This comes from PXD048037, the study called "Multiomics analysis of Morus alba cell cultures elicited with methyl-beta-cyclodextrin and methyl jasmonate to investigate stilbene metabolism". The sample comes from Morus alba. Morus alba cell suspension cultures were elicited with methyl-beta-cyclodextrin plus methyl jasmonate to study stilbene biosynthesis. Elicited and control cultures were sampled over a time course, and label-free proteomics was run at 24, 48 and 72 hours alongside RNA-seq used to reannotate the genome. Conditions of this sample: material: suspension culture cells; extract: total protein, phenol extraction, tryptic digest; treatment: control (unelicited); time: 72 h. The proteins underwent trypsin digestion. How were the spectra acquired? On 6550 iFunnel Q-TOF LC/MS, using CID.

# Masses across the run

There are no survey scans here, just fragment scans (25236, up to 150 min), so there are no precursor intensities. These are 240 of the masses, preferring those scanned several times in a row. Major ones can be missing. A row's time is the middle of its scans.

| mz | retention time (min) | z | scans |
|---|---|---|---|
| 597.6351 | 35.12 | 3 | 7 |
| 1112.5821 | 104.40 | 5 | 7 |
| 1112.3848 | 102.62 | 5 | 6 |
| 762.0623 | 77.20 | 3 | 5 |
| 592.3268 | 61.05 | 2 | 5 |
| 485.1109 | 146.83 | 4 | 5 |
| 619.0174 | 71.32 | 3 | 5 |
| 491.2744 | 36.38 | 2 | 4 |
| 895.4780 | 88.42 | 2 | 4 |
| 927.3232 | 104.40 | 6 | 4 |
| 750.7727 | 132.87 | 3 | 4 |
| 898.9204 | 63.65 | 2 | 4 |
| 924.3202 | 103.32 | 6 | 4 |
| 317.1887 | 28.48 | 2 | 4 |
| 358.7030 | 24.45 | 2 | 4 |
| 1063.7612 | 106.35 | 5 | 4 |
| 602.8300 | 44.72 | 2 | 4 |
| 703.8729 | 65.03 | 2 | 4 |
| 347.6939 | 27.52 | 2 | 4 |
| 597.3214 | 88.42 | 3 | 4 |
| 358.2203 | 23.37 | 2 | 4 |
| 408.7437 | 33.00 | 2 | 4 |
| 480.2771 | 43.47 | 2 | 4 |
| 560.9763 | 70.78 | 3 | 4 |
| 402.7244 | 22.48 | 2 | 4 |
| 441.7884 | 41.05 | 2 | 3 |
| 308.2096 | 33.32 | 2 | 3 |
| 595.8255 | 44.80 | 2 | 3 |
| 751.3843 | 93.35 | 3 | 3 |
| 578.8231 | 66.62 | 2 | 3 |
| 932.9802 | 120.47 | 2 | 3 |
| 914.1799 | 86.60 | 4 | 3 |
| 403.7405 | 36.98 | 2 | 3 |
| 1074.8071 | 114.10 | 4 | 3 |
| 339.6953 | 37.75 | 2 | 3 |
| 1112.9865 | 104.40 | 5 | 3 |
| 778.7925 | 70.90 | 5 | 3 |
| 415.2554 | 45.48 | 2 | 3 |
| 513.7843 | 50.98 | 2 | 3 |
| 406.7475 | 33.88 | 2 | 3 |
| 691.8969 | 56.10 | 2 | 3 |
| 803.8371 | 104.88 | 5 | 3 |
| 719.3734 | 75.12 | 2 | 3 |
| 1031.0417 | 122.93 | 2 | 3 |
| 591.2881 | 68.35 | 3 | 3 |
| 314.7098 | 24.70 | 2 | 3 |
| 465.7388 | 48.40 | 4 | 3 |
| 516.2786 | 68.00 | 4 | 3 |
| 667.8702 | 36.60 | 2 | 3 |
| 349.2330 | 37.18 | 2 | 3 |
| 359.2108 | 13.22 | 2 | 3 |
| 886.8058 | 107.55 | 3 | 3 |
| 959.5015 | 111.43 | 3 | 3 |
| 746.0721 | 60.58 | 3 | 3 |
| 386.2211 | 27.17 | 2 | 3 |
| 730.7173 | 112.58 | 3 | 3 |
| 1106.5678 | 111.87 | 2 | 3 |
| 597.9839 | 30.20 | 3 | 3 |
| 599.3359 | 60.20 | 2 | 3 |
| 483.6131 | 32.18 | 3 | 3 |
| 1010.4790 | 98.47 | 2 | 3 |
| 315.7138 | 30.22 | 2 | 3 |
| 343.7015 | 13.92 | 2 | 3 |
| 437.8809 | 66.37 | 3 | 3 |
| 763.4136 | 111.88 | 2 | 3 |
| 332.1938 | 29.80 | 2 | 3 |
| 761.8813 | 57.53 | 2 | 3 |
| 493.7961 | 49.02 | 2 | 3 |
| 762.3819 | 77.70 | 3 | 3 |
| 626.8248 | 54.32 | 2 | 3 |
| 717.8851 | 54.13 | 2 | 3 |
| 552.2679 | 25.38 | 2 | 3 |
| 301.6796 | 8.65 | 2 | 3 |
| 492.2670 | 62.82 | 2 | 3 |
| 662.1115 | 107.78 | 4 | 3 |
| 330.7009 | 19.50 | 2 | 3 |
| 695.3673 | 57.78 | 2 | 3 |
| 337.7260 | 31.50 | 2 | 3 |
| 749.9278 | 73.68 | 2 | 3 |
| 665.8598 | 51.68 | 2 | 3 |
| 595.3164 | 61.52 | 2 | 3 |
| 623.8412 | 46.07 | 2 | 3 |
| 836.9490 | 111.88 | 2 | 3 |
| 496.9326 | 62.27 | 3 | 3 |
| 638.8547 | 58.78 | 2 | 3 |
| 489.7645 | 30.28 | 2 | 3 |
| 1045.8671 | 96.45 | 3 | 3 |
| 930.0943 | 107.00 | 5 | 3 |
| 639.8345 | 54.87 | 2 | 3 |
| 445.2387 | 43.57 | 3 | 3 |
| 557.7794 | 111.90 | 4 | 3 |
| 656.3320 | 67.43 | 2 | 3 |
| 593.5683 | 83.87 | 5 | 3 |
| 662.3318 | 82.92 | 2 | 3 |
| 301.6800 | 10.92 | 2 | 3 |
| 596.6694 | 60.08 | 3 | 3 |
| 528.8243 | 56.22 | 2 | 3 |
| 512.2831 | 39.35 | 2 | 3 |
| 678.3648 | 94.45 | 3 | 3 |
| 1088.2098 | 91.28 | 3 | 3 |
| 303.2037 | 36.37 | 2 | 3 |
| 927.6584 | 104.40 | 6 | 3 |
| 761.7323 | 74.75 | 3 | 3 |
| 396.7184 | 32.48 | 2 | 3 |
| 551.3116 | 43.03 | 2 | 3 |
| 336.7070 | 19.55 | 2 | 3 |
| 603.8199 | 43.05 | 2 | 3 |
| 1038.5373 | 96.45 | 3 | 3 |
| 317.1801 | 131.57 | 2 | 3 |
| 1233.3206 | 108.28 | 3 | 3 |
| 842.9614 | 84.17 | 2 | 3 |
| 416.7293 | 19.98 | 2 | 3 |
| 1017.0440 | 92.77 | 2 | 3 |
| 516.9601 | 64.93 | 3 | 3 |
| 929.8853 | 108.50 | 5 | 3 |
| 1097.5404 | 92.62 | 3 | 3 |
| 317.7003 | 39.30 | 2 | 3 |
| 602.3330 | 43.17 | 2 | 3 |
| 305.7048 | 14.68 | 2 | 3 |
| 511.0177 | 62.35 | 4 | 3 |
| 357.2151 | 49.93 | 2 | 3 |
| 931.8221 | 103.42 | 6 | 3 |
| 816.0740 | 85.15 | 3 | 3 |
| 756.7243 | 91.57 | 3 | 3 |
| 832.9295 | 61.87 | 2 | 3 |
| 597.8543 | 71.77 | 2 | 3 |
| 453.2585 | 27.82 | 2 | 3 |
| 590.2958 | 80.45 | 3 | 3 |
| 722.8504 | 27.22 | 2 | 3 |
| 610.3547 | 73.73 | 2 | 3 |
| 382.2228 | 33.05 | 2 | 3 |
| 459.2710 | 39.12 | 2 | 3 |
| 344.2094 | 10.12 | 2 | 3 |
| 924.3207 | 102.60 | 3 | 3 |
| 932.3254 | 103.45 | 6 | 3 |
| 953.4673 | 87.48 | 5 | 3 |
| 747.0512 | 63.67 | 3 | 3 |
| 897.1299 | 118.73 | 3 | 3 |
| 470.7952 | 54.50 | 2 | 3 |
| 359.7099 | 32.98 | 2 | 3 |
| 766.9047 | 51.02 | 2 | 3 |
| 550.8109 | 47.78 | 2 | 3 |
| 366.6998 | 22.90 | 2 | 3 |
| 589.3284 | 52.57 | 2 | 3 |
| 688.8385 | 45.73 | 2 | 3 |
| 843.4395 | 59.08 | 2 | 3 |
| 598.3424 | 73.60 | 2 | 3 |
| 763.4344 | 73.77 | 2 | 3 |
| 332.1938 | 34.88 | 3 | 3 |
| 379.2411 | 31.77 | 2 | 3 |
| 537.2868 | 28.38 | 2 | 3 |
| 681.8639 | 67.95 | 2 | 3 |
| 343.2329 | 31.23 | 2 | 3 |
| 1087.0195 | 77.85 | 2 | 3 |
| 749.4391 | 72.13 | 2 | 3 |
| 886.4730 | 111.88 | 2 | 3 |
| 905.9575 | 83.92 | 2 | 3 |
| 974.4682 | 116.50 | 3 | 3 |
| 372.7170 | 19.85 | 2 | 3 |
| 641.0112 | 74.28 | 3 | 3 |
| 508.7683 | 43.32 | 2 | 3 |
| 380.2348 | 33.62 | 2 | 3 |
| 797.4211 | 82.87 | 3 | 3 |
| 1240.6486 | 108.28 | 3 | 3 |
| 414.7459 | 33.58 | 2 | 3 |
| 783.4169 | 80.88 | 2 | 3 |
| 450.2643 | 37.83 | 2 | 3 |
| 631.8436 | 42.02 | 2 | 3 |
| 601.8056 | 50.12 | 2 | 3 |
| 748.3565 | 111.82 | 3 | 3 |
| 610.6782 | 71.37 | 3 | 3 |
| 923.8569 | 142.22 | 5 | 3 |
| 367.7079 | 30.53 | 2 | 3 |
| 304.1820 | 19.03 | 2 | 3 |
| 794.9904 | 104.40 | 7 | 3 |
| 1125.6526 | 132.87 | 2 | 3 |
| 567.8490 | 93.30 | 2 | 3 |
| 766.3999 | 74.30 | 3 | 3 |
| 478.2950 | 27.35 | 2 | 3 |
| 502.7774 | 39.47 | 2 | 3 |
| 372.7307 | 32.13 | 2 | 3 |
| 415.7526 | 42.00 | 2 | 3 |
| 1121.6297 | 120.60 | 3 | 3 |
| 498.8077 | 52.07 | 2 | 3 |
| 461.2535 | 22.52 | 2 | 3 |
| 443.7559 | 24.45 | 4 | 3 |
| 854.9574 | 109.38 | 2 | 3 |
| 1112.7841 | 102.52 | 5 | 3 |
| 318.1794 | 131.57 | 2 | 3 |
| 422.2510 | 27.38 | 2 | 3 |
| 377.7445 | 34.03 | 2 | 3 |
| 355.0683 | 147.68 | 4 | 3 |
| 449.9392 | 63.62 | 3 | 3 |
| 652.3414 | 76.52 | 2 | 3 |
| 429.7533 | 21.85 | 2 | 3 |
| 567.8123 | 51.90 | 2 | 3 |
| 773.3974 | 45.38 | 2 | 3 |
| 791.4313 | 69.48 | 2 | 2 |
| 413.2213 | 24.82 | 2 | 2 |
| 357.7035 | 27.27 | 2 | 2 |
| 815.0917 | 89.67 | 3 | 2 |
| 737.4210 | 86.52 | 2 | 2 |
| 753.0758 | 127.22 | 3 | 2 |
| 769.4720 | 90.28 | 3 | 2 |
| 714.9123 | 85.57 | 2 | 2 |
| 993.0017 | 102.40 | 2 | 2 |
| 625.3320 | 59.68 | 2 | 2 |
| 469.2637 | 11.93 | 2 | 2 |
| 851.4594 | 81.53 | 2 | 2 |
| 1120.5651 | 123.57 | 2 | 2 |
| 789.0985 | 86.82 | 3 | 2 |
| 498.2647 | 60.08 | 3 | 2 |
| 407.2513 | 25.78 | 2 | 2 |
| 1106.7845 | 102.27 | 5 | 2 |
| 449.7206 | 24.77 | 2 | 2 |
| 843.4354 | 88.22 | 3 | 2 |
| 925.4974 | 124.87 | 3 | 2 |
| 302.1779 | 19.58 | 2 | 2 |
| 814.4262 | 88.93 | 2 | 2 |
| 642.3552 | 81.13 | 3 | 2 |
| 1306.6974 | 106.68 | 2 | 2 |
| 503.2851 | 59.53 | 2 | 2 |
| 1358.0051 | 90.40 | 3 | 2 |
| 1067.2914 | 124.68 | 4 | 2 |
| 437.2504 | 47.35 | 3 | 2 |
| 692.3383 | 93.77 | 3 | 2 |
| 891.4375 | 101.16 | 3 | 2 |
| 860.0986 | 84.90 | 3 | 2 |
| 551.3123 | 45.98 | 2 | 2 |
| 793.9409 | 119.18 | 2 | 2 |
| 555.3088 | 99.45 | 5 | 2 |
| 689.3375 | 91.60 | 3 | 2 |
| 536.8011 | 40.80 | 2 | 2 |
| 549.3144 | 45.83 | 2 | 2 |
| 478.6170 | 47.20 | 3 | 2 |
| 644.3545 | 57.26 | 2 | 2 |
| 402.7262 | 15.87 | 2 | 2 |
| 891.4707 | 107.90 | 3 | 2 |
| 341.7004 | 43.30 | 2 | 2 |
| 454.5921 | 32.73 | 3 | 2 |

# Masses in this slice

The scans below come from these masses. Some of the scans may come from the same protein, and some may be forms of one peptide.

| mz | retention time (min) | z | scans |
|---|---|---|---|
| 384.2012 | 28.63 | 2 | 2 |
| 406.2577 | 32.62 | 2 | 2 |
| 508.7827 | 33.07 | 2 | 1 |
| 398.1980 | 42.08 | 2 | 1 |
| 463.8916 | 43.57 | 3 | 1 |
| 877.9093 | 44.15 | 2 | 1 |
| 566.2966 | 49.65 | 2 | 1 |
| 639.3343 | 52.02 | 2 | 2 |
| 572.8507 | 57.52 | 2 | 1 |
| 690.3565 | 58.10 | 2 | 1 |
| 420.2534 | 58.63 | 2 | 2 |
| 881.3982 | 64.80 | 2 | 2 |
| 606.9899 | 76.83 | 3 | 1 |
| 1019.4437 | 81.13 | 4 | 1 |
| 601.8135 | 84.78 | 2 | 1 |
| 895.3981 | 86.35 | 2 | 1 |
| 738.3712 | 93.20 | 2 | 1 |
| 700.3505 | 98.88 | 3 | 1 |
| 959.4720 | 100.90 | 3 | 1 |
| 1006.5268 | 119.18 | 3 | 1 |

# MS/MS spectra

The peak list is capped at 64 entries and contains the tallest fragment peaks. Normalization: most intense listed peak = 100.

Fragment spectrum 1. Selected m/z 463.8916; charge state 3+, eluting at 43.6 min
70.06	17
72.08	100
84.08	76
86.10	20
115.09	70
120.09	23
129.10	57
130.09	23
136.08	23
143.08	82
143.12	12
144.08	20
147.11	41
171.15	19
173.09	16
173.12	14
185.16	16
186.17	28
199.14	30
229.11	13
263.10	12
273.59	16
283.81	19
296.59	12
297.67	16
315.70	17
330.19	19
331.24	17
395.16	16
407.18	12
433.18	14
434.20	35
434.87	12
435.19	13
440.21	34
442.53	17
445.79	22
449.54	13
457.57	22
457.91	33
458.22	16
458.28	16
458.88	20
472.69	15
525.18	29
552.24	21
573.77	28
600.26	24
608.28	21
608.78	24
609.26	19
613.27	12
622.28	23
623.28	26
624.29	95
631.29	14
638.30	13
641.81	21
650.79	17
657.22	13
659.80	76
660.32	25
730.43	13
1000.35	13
Ion assignments: {"147.11": "y1 +K", "331.24": "y3 +AI", "573.77": "y9++", "624.29": "y10++ +T", "659.80": "y11++ +A", "440.21": "y11+++", "143.08": "b2 +AA", "622.28": "b11++", "129.10": "y1-H2O", "130.09": "y1-NH3", "650.79": "y11-H2O++", "613.27": "b11-H2O++", "115.09": "a2", "458.22": "precursor-NH3+++", "84.08": "Imm-K-NH3", "86.10": "Imm-L/I", "136.08": "Imm-Y", "144.08": "b2 M+1"}
Possible sequences:
1) AATYEEIKDAIK with a calcium ion in place of two protons (+37.947 Da) (unlocalised) 40%
2) another sequence or form 60%
Protein: Glyceraldehyde-3-phosphate dehydrogenase (L484_006727, W9RTC6, Morus notabilis), if the peptide is right

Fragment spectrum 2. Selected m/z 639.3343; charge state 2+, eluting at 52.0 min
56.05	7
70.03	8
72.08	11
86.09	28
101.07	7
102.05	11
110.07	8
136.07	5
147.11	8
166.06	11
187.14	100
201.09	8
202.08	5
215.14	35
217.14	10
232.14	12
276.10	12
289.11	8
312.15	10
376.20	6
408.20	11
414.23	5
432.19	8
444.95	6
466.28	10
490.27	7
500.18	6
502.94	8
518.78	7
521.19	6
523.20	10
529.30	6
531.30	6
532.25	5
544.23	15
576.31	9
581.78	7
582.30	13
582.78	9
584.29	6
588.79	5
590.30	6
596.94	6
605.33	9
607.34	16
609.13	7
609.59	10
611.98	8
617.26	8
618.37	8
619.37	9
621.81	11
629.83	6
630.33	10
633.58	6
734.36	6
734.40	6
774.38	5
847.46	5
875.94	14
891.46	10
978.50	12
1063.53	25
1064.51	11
Ion assignments: {"605.33": "y5", "734.36": "y6 +E", "847.46": "y7 +L", "1063.53": "y9 +SE", "215.14": "b2 +TI", "774.38": "b7", "187.14": "a2", "630.33": "precursor-H2O++", "86.09": "Imm-L/I", "102.05": "Imm-E"}
Possible sequences:
1) TISELETELSR 99%
Protein: Dynamin-related protein 5A (L484_002239, W9RMA5, Morus notabilis)

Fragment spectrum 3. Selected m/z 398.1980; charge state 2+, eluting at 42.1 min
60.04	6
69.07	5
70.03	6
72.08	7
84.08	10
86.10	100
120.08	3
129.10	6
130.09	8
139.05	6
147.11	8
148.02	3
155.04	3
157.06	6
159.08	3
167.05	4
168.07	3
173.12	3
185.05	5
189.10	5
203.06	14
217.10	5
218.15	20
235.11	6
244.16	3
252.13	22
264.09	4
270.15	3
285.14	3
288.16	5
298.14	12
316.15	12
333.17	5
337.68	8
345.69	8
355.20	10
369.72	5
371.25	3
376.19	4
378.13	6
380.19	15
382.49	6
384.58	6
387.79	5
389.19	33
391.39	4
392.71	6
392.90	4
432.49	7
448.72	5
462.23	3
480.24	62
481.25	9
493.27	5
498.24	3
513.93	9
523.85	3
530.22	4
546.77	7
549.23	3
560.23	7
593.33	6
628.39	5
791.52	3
Ion assignments: {"147.11": "y1 +K", "218.15": "y2 +A", "333.17": "y3 +D", "480.24": "y4 +F", "593.33": "y5 +I", "203.06": "b2 +[+27.9949]-SS", "316.15": "b3 +I", "129.10": "y1-H2O", "462.23": "y4-H2O", "185.05": "b2-H2O", "298.14": "b3-H2O", "560.23": "b5-H2O", "288.16": "a3", "389.19": "precursor-H2O++", "84.08": "Imm-K-NH3", "86.10": "Imm-L/I", "120.08": "Imm-F"}
Possible sequences:
1) [+27.9949]-SSIFDAK 70%
2) SS[+27.9949]IFDAK 10%
3) S[+27.9949]SIFDAK 10%
The peaks do not settle the modification site.
Protein: Glyceraldehyde-3-phosphate dehydrogenase (L484_006727, W9RTC6, Morus notabilis)

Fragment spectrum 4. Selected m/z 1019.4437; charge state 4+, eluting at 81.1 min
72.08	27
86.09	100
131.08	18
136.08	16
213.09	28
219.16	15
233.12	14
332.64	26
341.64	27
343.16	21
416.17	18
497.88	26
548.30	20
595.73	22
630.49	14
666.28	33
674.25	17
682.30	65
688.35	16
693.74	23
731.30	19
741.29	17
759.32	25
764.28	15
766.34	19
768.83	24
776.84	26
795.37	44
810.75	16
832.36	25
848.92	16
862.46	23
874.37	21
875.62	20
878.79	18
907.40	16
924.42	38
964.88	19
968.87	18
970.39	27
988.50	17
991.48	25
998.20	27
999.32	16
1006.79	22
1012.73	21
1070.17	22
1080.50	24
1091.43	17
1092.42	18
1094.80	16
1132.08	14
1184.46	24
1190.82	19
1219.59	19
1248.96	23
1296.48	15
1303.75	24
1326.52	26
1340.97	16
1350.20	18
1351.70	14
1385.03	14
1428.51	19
Ion assignments: {"682.30": "y5", "341.64": "y5++", "795.37": "y6 +L", "924.42": "y7 +E", "1080.50": "y9 +GV", "776.84": "y14++", "1184.46": "b10", "666.28": "b11++ +F", "1091.43": "b18++", "332.64": "y5-H2O++", "907.40": "y7-NH3", "764.28": "internal-PDDC[+57.0215]YI", "72.08": "Imm-V", "86.09": "Imm-L/I", "136.08": "Imm-Y"}
Possible sequences:
1) LIC[+57.0215]EDGTEHEFEAPDDC[+57.0215]YILDSAENAGVELPYSC[+57.0215]R 60%
2) another sequence or form 40%
Protein: Ferredoxin (L484_022337, W9QRL1, Morus notabilis), if the peptide is right

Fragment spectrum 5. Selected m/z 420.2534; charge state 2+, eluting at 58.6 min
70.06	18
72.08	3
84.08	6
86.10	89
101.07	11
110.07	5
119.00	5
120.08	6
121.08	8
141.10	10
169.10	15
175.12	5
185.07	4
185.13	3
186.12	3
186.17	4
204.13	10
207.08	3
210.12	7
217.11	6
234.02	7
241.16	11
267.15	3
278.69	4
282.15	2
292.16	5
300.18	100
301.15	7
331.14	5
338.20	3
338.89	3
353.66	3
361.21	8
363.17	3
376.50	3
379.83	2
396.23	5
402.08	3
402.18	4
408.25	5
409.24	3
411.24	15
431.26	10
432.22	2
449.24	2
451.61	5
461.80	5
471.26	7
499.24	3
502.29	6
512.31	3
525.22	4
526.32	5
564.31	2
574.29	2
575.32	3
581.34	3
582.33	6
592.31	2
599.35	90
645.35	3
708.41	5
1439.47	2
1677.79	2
Ion assignments: {"204.13": "y2 +GK", "431.26": "y4 +LN", "502.29": "y5 +A", "599.35": "y6 +P", "300.18": "y6++", "241.16": "b2 +[+27.9949]-VL", "338.20": "b3 +P", "409.24": "b4 +A", "186.12": "y2-H2O", "301.15": "y3-NH3", "582.33": "y6-NH3", "411.24": "precursor-H2O++", "185.13": "internal-AL", "70.06": "Imm-P", "72.08": "Imm-V", "84.08": "Imm-K-NH3", "86.10": "Imm-L/I"}
Possible sequences:
1) [+27.9949]-VLPALNGK 85%
2) another sequence or form 15%
Protein: Glyceraldehyde-3-phosphate dehydrogenase (L484_006727, W9RTC6, Morus notabilis)

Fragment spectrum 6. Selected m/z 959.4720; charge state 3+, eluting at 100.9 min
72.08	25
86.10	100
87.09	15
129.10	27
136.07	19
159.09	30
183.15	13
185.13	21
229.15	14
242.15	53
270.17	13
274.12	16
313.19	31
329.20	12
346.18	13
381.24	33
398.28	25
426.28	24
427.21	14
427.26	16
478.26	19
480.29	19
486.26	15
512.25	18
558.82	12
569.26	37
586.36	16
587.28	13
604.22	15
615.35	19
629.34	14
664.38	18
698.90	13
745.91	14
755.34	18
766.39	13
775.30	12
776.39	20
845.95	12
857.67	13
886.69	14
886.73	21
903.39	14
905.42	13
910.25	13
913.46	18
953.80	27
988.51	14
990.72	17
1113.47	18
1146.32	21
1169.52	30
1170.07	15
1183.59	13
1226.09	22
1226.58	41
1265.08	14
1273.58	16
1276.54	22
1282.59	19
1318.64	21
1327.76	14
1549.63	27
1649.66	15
Ion assignments: {"512.25": "y4", "569.26": "y5 +G", "755.34": "y6 +W", "1113.47": "y9 +DNE", "1276.54": "y10 +Y", "1549.63": "y12 +SW", "1226.09": "y20++", "1282.59": "y21++ +L", "242.15": "b3 +AGI", "313.19": "b4 +A", "1327.76": "b13", "664.38": "b13++", "698.90": "b14-H2O++", "988.51": "b18-NH3++", "953.80": "precursor-NH3+++", "72.08": "Imm-V", "86.10": "Imm-L/I", "136.07": "Imm-Y"}
Possible sequences:
1) AGIALNSNFVKLVSWYDNEWGYSSR 90%
Protein: Glyceraldehyde-3-phosphate dehydrogenase (L484_006727, W9RTC6, Morus notabilis)

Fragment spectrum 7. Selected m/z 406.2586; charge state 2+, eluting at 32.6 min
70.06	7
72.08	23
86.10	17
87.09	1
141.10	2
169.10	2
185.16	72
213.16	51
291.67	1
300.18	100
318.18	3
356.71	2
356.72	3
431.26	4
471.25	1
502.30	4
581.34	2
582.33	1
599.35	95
Relative to scan 5, the neutral mass is about 27.99 Da lighter. Recurring here: that scan's y4, y5, y6 and y6++. Shifted by that mass: that scan's b2 to 213.16.
Ion assignments: {"318.18": "y3 +NGK", "431.26": "y4 +L", "502.30": "y5 +A", "599.35": "y6 +P", "300.18": "y6++", "356.72": "y7++ +L", "213.16": "b2 +VL", "582.33": "y6-NH3", "291.67": "y6-NH3++", "185.16": "a2", "169.10": "internal-PA", "70.06": "Imm-P", "72.08": "Imm-V", "86.10": "Imm-L/I"}
Possible sequences:
1) VLPALNGK 99%
Protein: Glyceraldehyde-3-phosphate dehydrogenase (L484_006727, W9RTC6, Morus notabilis)

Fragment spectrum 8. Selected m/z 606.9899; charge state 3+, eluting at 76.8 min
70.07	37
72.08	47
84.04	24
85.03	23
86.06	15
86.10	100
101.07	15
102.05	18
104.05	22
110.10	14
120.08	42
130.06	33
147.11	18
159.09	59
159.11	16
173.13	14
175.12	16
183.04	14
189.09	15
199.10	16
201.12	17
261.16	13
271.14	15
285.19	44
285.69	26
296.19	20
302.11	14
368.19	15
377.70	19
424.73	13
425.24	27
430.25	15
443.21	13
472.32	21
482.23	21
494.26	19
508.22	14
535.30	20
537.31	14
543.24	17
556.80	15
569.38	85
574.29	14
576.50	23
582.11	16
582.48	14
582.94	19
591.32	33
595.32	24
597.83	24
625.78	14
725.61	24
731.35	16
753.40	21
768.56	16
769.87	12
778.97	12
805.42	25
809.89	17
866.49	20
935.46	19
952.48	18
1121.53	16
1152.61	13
Ion assignments: {"175.12": "y1 +R", "472.32": "y4 +VVV", "569.38": "y5 +P", "285.19": "y5++", "591.32": "b6", "935.46": "b9 +TQD", "1121.53": "b10 +W", "866.49": "y7-H2O", "425.24": "internal-EPVV", "70.07": "Imm-P", "72.08": "Imm-V", "86.10": "Imm-L/I", "159.09": "Imm-W"}
Possible sequences:
1) [+42.0106]-AGIGHITQDWEPVVVR 90%
Protein: Multiprotein-bridging factor 1a (L484_010357, W9RNQ5, Morus notabilis)

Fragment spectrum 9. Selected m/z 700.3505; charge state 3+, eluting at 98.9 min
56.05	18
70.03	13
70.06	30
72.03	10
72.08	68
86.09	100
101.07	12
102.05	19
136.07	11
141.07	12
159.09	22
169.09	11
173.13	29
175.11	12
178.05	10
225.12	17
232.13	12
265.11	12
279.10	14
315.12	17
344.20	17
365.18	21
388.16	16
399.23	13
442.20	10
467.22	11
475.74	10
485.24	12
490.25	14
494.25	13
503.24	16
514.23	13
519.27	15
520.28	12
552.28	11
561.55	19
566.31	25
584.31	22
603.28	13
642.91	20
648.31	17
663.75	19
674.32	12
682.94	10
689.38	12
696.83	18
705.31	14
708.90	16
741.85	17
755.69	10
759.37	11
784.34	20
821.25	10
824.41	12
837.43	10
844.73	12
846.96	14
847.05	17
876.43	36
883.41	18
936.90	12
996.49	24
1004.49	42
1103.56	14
Ion assignments: {"519.27": "y4", "648.31": "y5 +E", "876.43": "y7 +DI", "1004.49": "y8 +Q", "1103.56": "y9 +V", "552.28": "y9++", "399.23": "b4", "584.31": "b6 +GQ", "883.41": "b9 +PDS", "996.49": "b10 +I", "70.06": "Imm-P", "72.08": "Imm-V", "86.09": "Imm-L/I"}
Possible sequences:
1) VAVEGQPDSIVQDIENMVR 90%
Protein: Dynamin-related protein 5A (L484_002239, W9RMA5, Morus notabilis)

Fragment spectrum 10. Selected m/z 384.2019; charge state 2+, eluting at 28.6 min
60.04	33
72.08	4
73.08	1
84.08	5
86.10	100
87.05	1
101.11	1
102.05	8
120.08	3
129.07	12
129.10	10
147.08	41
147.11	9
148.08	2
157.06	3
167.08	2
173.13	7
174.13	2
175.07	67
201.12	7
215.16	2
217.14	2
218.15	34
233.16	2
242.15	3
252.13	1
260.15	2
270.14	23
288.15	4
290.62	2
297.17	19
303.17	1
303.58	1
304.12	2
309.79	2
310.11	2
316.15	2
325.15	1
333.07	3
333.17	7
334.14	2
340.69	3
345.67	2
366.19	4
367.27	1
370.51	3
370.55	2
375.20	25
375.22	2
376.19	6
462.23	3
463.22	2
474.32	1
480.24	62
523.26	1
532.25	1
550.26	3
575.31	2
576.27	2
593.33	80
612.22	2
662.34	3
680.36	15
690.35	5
Ion assignments: {"147.11": "y1 +K", "218.15": "y2 +A", "333.17": "y3 +D", "480.24": "y4 +F", "593.33": "y5 +I", "297.17": "y5++", "680.36": "y6 +S", "340.69": "y6++", "175.07": "b2 +SS", "288.15": "b3 +I", "550.26": "b5 +FD", "129.10": "y1-H2O", "201.12": "y2-NH3", "316.15": "y3-NH3", "462.23": "y4-H2O", "463.22": "y4-NH3", "662.34": "y6-H2O", "157.06": "b2-H2O", "270.14": "b3-H2O", "147.08": "a2", "375.20": "precursor-H2O++", "334.14": "internal-FDA", "376.19": "internal-IFD", "60.04": "Imm-S", "84.08": "Imm-K-NH3", "86.10": "Imm-L/I", "120.08": "Imm-F"}
Possible sequences:
1) SSIFDAK 99%
Protein: Glyceraldehyde-3-phosphate dehydrogenase (L484_006727, W9RTC6, Morus notabilis)

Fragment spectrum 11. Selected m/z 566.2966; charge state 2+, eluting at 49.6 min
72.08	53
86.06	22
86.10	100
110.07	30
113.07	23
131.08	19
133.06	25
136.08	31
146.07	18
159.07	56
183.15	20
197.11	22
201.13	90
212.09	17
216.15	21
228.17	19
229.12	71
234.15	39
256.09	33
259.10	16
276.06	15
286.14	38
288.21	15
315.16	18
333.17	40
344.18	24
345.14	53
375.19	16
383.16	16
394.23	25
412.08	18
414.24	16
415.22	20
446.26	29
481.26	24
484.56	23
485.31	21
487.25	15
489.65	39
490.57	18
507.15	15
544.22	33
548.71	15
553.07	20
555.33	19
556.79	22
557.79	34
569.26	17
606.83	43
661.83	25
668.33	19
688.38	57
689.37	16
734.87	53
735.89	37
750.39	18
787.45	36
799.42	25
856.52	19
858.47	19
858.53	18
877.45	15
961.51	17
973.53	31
Ion assignments: {"333.17": "y3 +EGK", "446.26": "y4 +L", "688.38": "y6 +EI", "787.45": "y7 +V", "394.23": "y7++", "973.53": "y9 +DA", "345.14": "b4", "799.42": "b8", "315.16": "y3-H2O", "256.09": "b3-H2O", "668.33": "b7-H2O", "557.79": "precursor-NH3++", "286.14": "internal-DAV", "72.08": "Imm-V", "86.10": "Imm-L/I"}
Possible sequences:
1) GTDAVEILEGK 98%
Protein: Dynamin-related protein 5A (L484_002239, W9RMA5, Morus notabilis)

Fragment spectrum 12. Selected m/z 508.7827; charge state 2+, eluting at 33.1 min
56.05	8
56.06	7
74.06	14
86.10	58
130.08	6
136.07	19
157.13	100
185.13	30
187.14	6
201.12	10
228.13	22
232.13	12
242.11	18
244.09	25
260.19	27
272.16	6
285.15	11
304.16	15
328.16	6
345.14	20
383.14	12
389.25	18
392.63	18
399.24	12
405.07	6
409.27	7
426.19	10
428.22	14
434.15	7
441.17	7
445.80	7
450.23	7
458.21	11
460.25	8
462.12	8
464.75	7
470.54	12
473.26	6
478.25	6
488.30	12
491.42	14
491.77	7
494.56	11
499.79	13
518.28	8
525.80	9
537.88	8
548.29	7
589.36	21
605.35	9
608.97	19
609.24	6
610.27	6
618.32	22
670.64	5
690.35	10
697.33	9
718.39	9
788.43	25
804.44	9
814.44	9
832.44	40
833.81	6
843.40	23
Ion assignments: {"260.19": "y2 +LK", "389.25": "y3 +E", "589.36": "y5 +TV", "718.39": "y6 +E", "832.44": "y7 +N", "473.26": "y8++ +I", "185.13": "b2 +AI", "428.22": "b4 +NE", "814.44": "y7-H2O", "464.75": "y8-NH3++", "157.13": "a2", "499.79": "precursor-H2O++", "86.10": "Imm-L/I"}
Possible sequences:
1) AINETVELK 98%
Protein: Dynamin-related protein 5A (L484_002239, W9RMA5, Morus notabilis)

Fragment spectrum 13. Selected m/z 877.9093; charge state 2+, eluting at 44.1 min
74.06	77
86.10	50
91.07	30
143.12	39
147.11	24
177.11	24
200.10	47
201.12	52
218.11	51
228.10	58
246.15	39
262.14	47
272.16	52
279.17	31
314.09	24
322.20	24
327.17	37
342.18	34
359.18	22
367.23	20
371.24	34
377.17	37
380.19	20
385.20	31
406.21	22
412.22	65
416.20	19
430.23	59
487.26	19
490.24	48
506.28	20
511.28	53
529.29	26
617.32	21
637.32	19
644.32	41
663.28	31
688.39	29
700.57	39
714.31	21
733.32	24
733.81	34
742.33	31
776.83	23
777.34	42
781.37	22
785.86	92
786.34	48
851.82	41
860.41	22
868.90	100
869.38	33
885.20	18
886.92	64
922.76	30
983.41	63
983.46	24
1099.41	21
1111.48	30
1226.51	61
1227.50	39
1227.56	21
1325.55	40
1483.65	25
Ion assignments: {"262.14": "y2 +DK", "377.17": "y3 +D", "490.24": "y4 +L", "637.32": "y5 +F", "781.37": "y7 +GS", "983.41": "y9 +SD", "1111.48": "y10 +Q", "1226.51": "y11 +D", "1325.55": "y12 +V", "663.28": "y12++", "1483.65": "y14 +GT", "742.33": "y14++", "785.86": "y15++ +S", "272.16": "b3 +LAS", "430.23": "b5 +GT", "529.29": "b6 +V", "644.32": "b7 +D", "733.32": "y14-H2O++", "733.81": "y14-NH3++", "776.83": "y15-H2O++", "777.34": "y15-NH3++", "412.22": "b5-H2O", "511.28": "b6-H2O", "868.90": "precursor-H2O++", "869.38": "precursor-NH3++", "201.12": "internal-TV", "74.06": "Imm-T", "86.10": "Imm-L/I"}
Possible sequences:
1) LASGTVDQSDGSFLDDK 99%
Protein: Ferredoxin (L484_022337, W9QRL1, Morus notabilis)

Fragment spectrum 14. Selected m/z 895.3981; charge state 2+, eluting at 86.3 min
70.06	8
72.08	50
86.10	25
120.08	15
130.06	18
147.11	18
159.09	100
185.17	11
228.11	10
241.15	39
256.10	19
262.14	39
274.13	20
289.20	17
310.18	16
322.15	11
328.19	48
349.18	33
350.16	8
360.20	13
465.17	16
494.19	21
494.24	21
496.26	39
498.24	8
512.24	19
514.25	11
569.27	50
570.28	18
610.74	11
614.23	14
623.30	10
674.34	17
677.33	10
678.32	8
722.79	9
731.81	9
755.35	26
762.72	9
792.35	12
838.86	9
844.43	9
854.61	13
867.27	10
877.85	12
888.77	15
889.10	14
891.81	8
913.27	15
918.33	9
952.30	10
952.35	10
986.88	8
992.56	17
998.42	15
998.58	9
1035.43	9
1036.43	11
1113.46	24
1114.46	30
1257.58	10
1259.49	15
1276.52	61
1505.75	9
Against scan 6, this peptide measures about 1086.61 Da lighter. Recurring here: scan 6's y4, y5, y6, y9 and y10.
Ion assignments: {"349.18": "y3 +SSR", "512.24": "y4 +Y", "569.27": "y5 +G", "755.35": "y6 +W", "998.42": "y8 +NE", "1113.46": "y9 +D", "1276.52": "y10 +Y", "731.81": "y11++ +W", "241.15": "b2 +[+27.9949]-LV", "328.19": "b3 +S", "677.33": "b5 +WY", "792.35": "b6 +D", "1035.43": "b8 +NE", "494.24": "y4-H2O", "1259.49": "y10-NH3", "722.79": "y11-H2O++", "310.18": "b3-H2O", "496.26": "b4-H2O", "465.17": "internal-WYD", "72.08": "Imm-V", "86.10": "Imm-L/I", "159.09": "Imm-W", "1114.46": "y9 M+1"}
Possible sequences:
1) [+27.9949]-LVSWYDNEWGYSSR 90%
Protein: Glyceraldehyde-3-phosphate dehydrogenase (L484_006727, W9RTC6, Morus notabilis)

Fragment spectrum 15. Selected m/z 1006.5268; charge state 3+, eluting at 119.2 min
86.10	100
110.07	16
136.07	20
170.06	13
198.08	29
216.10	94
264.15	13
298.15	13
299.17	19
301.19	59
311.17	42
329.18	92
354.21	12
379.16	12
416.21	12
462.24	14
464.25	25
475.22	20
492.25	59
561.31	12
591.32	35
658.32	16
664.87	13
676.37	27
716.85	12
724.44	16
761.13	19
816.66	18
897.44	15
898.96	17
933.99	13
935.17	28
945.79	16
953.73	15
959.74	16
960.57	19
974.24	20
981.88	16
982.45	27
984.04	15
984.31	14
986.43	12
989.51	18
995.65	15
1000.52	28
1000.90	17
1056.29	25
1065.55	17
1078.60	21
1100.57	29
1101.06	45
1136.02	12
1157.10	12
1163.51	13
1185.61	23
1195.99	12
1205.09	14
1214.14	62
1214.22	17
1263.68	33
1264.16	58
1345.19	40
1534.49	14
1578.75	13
Ion assignments: {"676.37": "y6", "1078.60": "y10", "664.87": "y12++ +LH", "1000.52": "y18++", "1100.57": "y20++ +AE", "1157.10": "y21++ +L", "1185.61": "y22++ +G", "1214.14": "y23++ +G", "1263.68": "y24++ +V", "1345.19": "y25++ +Y", "216.10": "b2 +NT", "329.18": "b3 +L", "492.25": "b4 +Y", "591.32": "b5 +V", "561.31": "y5-H2O", "198.08": "b2-H2O", "311.17": "b3-H2O", "475.22": "b4-NH3", "301.19": "a3", "86.10": "Imm-L/I", "110.07": "Imm-H", "136.07": "Imm-Y"}
Possible sequences:
1) NTLYVGGLAEEVNESILHAAFIPFGDIK 90%
Protein: Peptidyl-prolyl cis-trans isomerase E (L484_026449, W9RAJ7, Morus notabilis)

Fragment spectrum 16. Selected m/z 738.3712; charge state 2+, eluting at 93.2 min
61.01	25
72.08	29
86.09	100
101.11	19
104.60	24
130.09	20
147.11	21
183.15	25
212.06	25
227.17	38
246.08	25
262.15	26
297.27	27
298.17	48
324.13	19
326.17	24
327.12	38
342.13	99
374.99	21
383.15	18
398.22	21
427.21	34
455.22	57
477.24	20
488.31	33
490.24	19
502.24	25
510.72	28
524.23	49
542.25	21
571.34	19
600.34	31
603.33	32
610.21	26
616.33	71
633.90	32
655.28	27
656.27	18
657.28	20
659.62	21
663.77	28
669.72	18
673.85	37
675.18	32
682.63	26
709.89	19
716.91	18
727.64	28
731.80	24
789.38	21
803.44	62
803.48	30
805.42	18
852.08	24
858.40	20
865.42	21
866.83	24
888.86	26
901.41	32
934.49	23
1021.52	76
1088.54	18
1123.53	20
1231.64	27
Ion assignments: {"147.11": "y1 +K", "488.31": "y4 +DII", "603.33": "y5 +D", "803.44": "y7 +SL", "934.49": "y8 +M", "1021.52": "y9 +S", "1231.64": "y11 +PL", "616.33": "y11++", "673.85": "y12++ +D", "342.13": "b3 +[+42.0106]-SDP", "455.22": "b4 +L", "542.25": "b5 +S", "130.09": "y1-NH3", "324.13": "b3-H2O", "524.23": "b5-H2O", "655.28": "b6-H2O", "86.09": "Imm-L/I", "101.11": "Imm-K"}
Possible sequences:
1) [+42.0106]-SDPLSMSLDDIIK 99%
Protein: RNA and export factor-binding protein 2 (L484_001844, W9QZL4, Morus notabilis)

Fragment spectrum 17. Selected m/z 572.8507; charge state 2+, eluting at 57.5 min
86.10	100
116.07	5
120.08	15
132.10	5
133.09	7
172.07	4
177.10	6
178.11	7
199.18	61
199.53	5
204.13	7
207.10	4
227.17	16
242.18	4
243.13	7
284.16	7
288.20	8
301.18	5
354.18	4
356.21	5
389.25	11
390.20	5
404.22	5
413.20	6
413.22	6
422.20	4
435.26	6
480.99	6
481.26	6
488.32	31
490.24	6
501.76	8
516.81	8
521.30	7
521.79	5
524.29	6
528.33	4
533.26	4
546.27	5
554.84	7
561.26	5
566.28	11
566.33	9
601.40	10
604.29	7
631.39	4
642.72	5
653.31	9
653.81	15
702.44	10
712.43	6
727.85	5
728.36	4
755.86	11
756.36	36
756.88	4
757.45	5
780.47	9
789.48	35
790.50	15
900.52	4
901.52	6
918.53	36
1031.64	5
Ion assignments: {"288.20": "y2 +IR", "389.25": "y3 +T", "488.32": "y4 +V", "601.40": "y5 +L", "702.44": "y6 +T", "789.48": "y7 +S", "918.53": "y8 +E", "227.17": "b2 +LI", "356.21": "b3 +E", "900.52": "y8-H2O", "199.18": "a2", "243.13": "internal-IE", "86.10": "Imm-L/I"}
Possible sequences:
1) LIESTLVTIR 99%
Protein: Dynamin-related protein 5A (L484_002239, W9RMA5, Morus notabilis)

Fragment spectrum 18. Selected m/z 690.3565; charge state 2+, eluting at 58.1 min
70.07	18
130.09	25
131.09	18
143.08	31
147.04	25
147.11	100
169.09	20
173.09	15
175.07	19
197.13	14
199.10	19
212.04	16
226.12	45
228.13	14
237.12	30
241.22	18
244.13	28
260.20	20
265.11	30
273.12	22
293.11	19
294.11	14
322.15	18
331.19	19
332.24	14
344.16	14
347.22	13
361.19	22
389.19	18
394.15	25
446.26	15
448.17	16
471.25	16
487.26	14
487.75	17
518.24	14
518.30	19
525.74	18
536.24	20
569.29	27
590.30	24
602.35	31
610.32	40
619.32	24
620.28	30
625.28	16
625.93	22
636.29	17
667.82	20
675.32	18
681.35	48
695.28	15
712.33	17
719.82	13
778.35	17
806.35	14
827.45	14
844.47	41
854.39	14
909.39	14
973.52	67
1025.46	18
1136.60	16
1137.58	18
Ion assignments: {"147.11": "y1 +K", "260.20": "y2 +I", "446.26": "y4 +DA", "602.35": "y5 +K[+27.9949]", "844.47": "y7 +EI", "973.52": "y8 +E", "487.26": "y8++", "1136.60": "y9 +Y", "619.32": "y10++ +T", "143.08": "b2 +AA", "244.13": "b3 +T", "536.24": "b5 +YE", "778.35": "b7 +EI", "130.09": "y1-NH3", "827.45": "y7-NH3", "610.32": "y10-H2O++", "226.12": "b3-H2O", "681.35": "precursor-H2O++", "293.11": "internal-YE"}
Possible sequences:
1) AATYEEIK[+27.9949]DAIK 90%
Protein: Glyceraldehyde-3-phosphate dehydrogenase (L484_006727, W9RTC6, Morus notabilis)

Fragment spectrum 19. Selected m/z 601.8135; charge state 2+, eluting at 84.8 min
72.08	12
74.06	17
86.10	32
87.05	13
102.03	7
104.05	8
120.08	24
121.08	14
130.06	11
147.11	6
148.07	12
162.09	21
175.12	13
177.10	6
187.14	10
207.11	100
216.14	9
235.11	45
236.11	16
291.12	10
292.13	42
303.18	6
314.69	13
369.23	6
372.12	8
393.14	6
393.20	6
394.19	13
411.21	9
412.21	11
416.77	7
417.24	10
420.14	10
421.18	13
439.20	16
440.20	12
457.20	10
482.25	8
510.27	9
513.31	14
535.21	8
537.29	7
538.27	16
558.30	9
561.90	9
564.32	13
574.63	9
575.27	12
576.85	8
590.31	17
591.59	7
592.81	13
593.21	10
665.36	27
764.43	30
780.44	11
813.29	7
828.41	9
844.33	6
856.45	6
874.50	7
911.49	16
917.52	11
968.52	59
Ion assignments: {"175.12": "y1 +R", "417.24": "y3 +LE", "564.32": "y4 +F", "665.36": "y5 +T", "764.43": "y6 +V", "911.49": "y7 +F", "968.52": "y8 +G", "558.30": "y9++ +F", "235.11": "b2 +SF", "292.13": "b3 +G", "439.20": "b4 +F", "538.27": "b5 +V", "421.18": "b4-H2O", "207.11": "a2", "510.27": "a5", "592.81": "precursor-H2O++", "72.08": "Imm-V", "86.10": "Imm-L/I", "120.08": "Imm-F"}
Possible sequences:
1) SFGFVTFLER 99%
Protein: Peptidyl-prolyl cis-trans isomerase E (L484_026449, W9RAJ7, Morus notabilis)

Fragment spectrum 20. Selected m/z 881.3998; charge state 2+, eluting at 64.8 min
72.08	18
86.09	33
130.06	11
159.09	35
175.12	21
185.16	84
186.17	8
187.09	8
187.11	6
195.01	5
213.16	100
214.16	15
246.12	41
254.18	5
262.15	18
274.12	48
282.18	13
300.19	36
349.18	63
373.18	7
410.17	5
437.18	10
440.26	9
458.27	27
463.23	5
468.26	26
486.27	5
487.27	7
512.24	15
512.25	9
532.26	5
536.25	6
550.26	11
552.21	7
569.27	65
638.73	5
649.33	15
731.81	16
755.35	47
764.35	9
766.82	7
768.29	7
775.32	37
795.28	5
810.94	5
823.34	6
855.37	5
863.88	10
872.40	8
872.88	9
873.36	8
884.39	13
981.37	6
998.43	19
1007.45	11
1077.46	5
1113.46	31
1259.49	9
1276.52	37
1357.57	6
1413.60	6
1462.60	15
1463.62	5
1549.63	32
Against scan 14, this peptide measures about 28.00 Da lighter. Recurring here: that scan's y3, y4, y5, y6, y8, y9, y10 and y11++. Moved by the same mass: scan 14's b2 to 213.16, b3 to 300.19, b5 to 649.33, b6 to 764.35, b8 to 1007.45.
Ion assignments: {"175.12": "y1 +R", "262.15": "y2 +S", "349.18": "y3 +S", "512.25": "y4 +Y", "569.27": "y5 +G", "755.35": "y6 +W", "884.39": "y7 +E", "998.43": "y8 +N", "1113.46": "y9 +D", "1276.52": "y10 +Y", "1462.60": "y11 +W", "731.81": "y11++", "1549.63": "y12 +S", "775.32": "y12++", "213.16": "b2 +LV", "300.19": "b3 +S", "486.27": "b4 +W", "649.33": "b5 +Y", "764.35": "b6 +D", "1007.45": "b8 +NE", "1413.60": "b11 +WGY", "1259.49": "y10-NH3", "766.82": "y12-NH3++", "282.18": "b3-H2O", "468.26": "b4-H2O", "185.16": "a2", "458.27": "a4", "872.40": "precursor-H2O++", "872.88": "precursor-NH3++", "187.11": "internal-VS", "246.12": "internal-SW-CO", "274.12": "internal-SW", "437.18": "internal-SWY", "536.25": "internal-VSWY", "72.08": "Imm-V", "86.09": "Imm-L/I", "159.09": "Imm-W", "186.17": "a2 M+1"}
Possible sequences:
1) LVSWYDNEWGYSSR 99%
Protein: Glyceraldehyde-3-phosphate dehydrogenase (L484_006727, W9RTC6, Morus notabilis)

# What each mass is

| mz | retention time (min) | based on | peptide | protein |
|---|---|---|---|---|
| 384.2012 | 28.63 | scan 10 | SSIFDAK | Glyceraldehyde-3-phosphate dehydrogenase (W9RTC6) |
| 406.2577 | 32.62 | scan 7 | VLPALNGK | Glyceraldehyde-3-phosphate dehydrogenase (W9RTC6) |
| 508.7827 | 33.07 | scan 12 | AINETVELK | Dynamin-related protein 5A (W9RMA5) |
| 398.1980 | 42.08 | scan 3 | [+27.9949]-SSIFDAK (site uncertain) | Glyceraldehyde-3-phosphate dehydrogenase (W9RTC6) |
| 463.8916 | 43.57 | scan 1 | AATYEEIKDAIK and a calcium ion in place of two protons (+37.947 Da), position not fixed by the fragments (only a guess) | Glyceraldehyde-3-phosphate dehydrogenase (W9RTC6), if the peptide is right |
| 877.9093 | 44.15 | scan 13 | LASGTVDQSDGSFLDDK | Ferredoxin (W9QRL1) |
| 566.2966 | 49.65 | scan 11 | GTDAVEILEGK | Dynamin-related protein 5A (W9RMA5) |
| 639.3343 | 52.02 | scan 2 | TISELETELSR | Dynamin-related protein 5A (W9RMA5) |
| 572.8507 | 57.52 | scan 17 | LIESTLVTIR | Dynamin-related protein 5A (W9RMA5) |
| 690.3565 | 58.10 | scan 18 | AATYEEIK[+27.9949]DAIK | Glyceraldehyde-3-phosphate dehydrogenase (W9RTC6) |
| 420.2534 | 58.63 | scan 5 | [+27.9949]-VLPALNGK | Glyceraldehyde-3-phosphate dehydrogenase (W9RTC6) |
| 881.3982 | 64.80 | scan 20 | LVSWYDNEWGYSSR | Glyceraldehyde-3-phosphate dehydrogenase (W9RTC6) |
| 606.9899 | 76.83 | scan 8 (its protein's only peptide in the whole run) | [+42.0106]-AGIGHITQDWEPVVVR | Multiprotein-bridging factor 1a (W9RNQ5) (rests on one peptide) |
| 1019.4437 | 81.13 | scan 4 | LIC[+57.0215]EDGTEHEFEAPDDC[+57.0215]YILDSAENAGVELPYSC[+57.0215]R (uncertain) | Ferredoxin (W9QRL1), if the peptide is right |
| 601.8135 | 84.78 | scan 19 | SFGFVTFLER | Peptidyl-prolyl cis-trans isomerase E (W9RAJ7) |
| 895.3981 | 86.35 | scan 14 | [+27.9949]-LVSWYDNEWGYSSR | Glyceraldehyde-3-phosphate dehydrogenase (W9RTC6) |
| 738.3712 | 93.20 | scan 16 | [+42.0106]-SDPLSMSLDDIIK | RNA and export factor-binding protein 2 (W9QZL4) |
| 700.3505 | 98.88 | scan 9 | VAVEGQPDSIVQDIENMVR | Dynamin-related protein 5A (W9RMA5) |
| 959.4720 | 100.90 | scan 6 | AGIALNSNFVKLVSWYDNEWGYSSR | Glyceraldehyde-3-phosphate dehydrogenase (W9RTC6) |
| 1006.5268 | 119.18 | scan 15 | NTLYVGGLAEEVNESILHAAFIPFGDIK | Peptidyl-prolyl cis-trans isomerase E (W9RAJ7) |

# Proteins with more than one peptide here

- Scans 2, 9, 11, 12 and 17: 5 peptides of Dynamin-related protein 5A (L484_002239, W9RMA5, Morus notabilis). These scans cover residues 149-167, 219-229, 309-319, 410-419 and 440-448 of its 610 residues.
- Scans 3, 5, 6, 7, 10, 14, 18 and 20: 5 peptides of Glyceraldehyde-3-phosphate dehydrogenase (L484_006727, W9RTC6, Morus notabilis). These scans cover residues 225-232, 257-268 and 297-328 of its 341 residues. Scan 1 may belong here too.
- Scans 15 and 19: 2 peptides of Peptidyl-prolyl cis-trans isomerase E (L484_026449, W9RAJ7, Morus notabilis). These scans cover residues 10-37 and 52-61 of its 172 residues.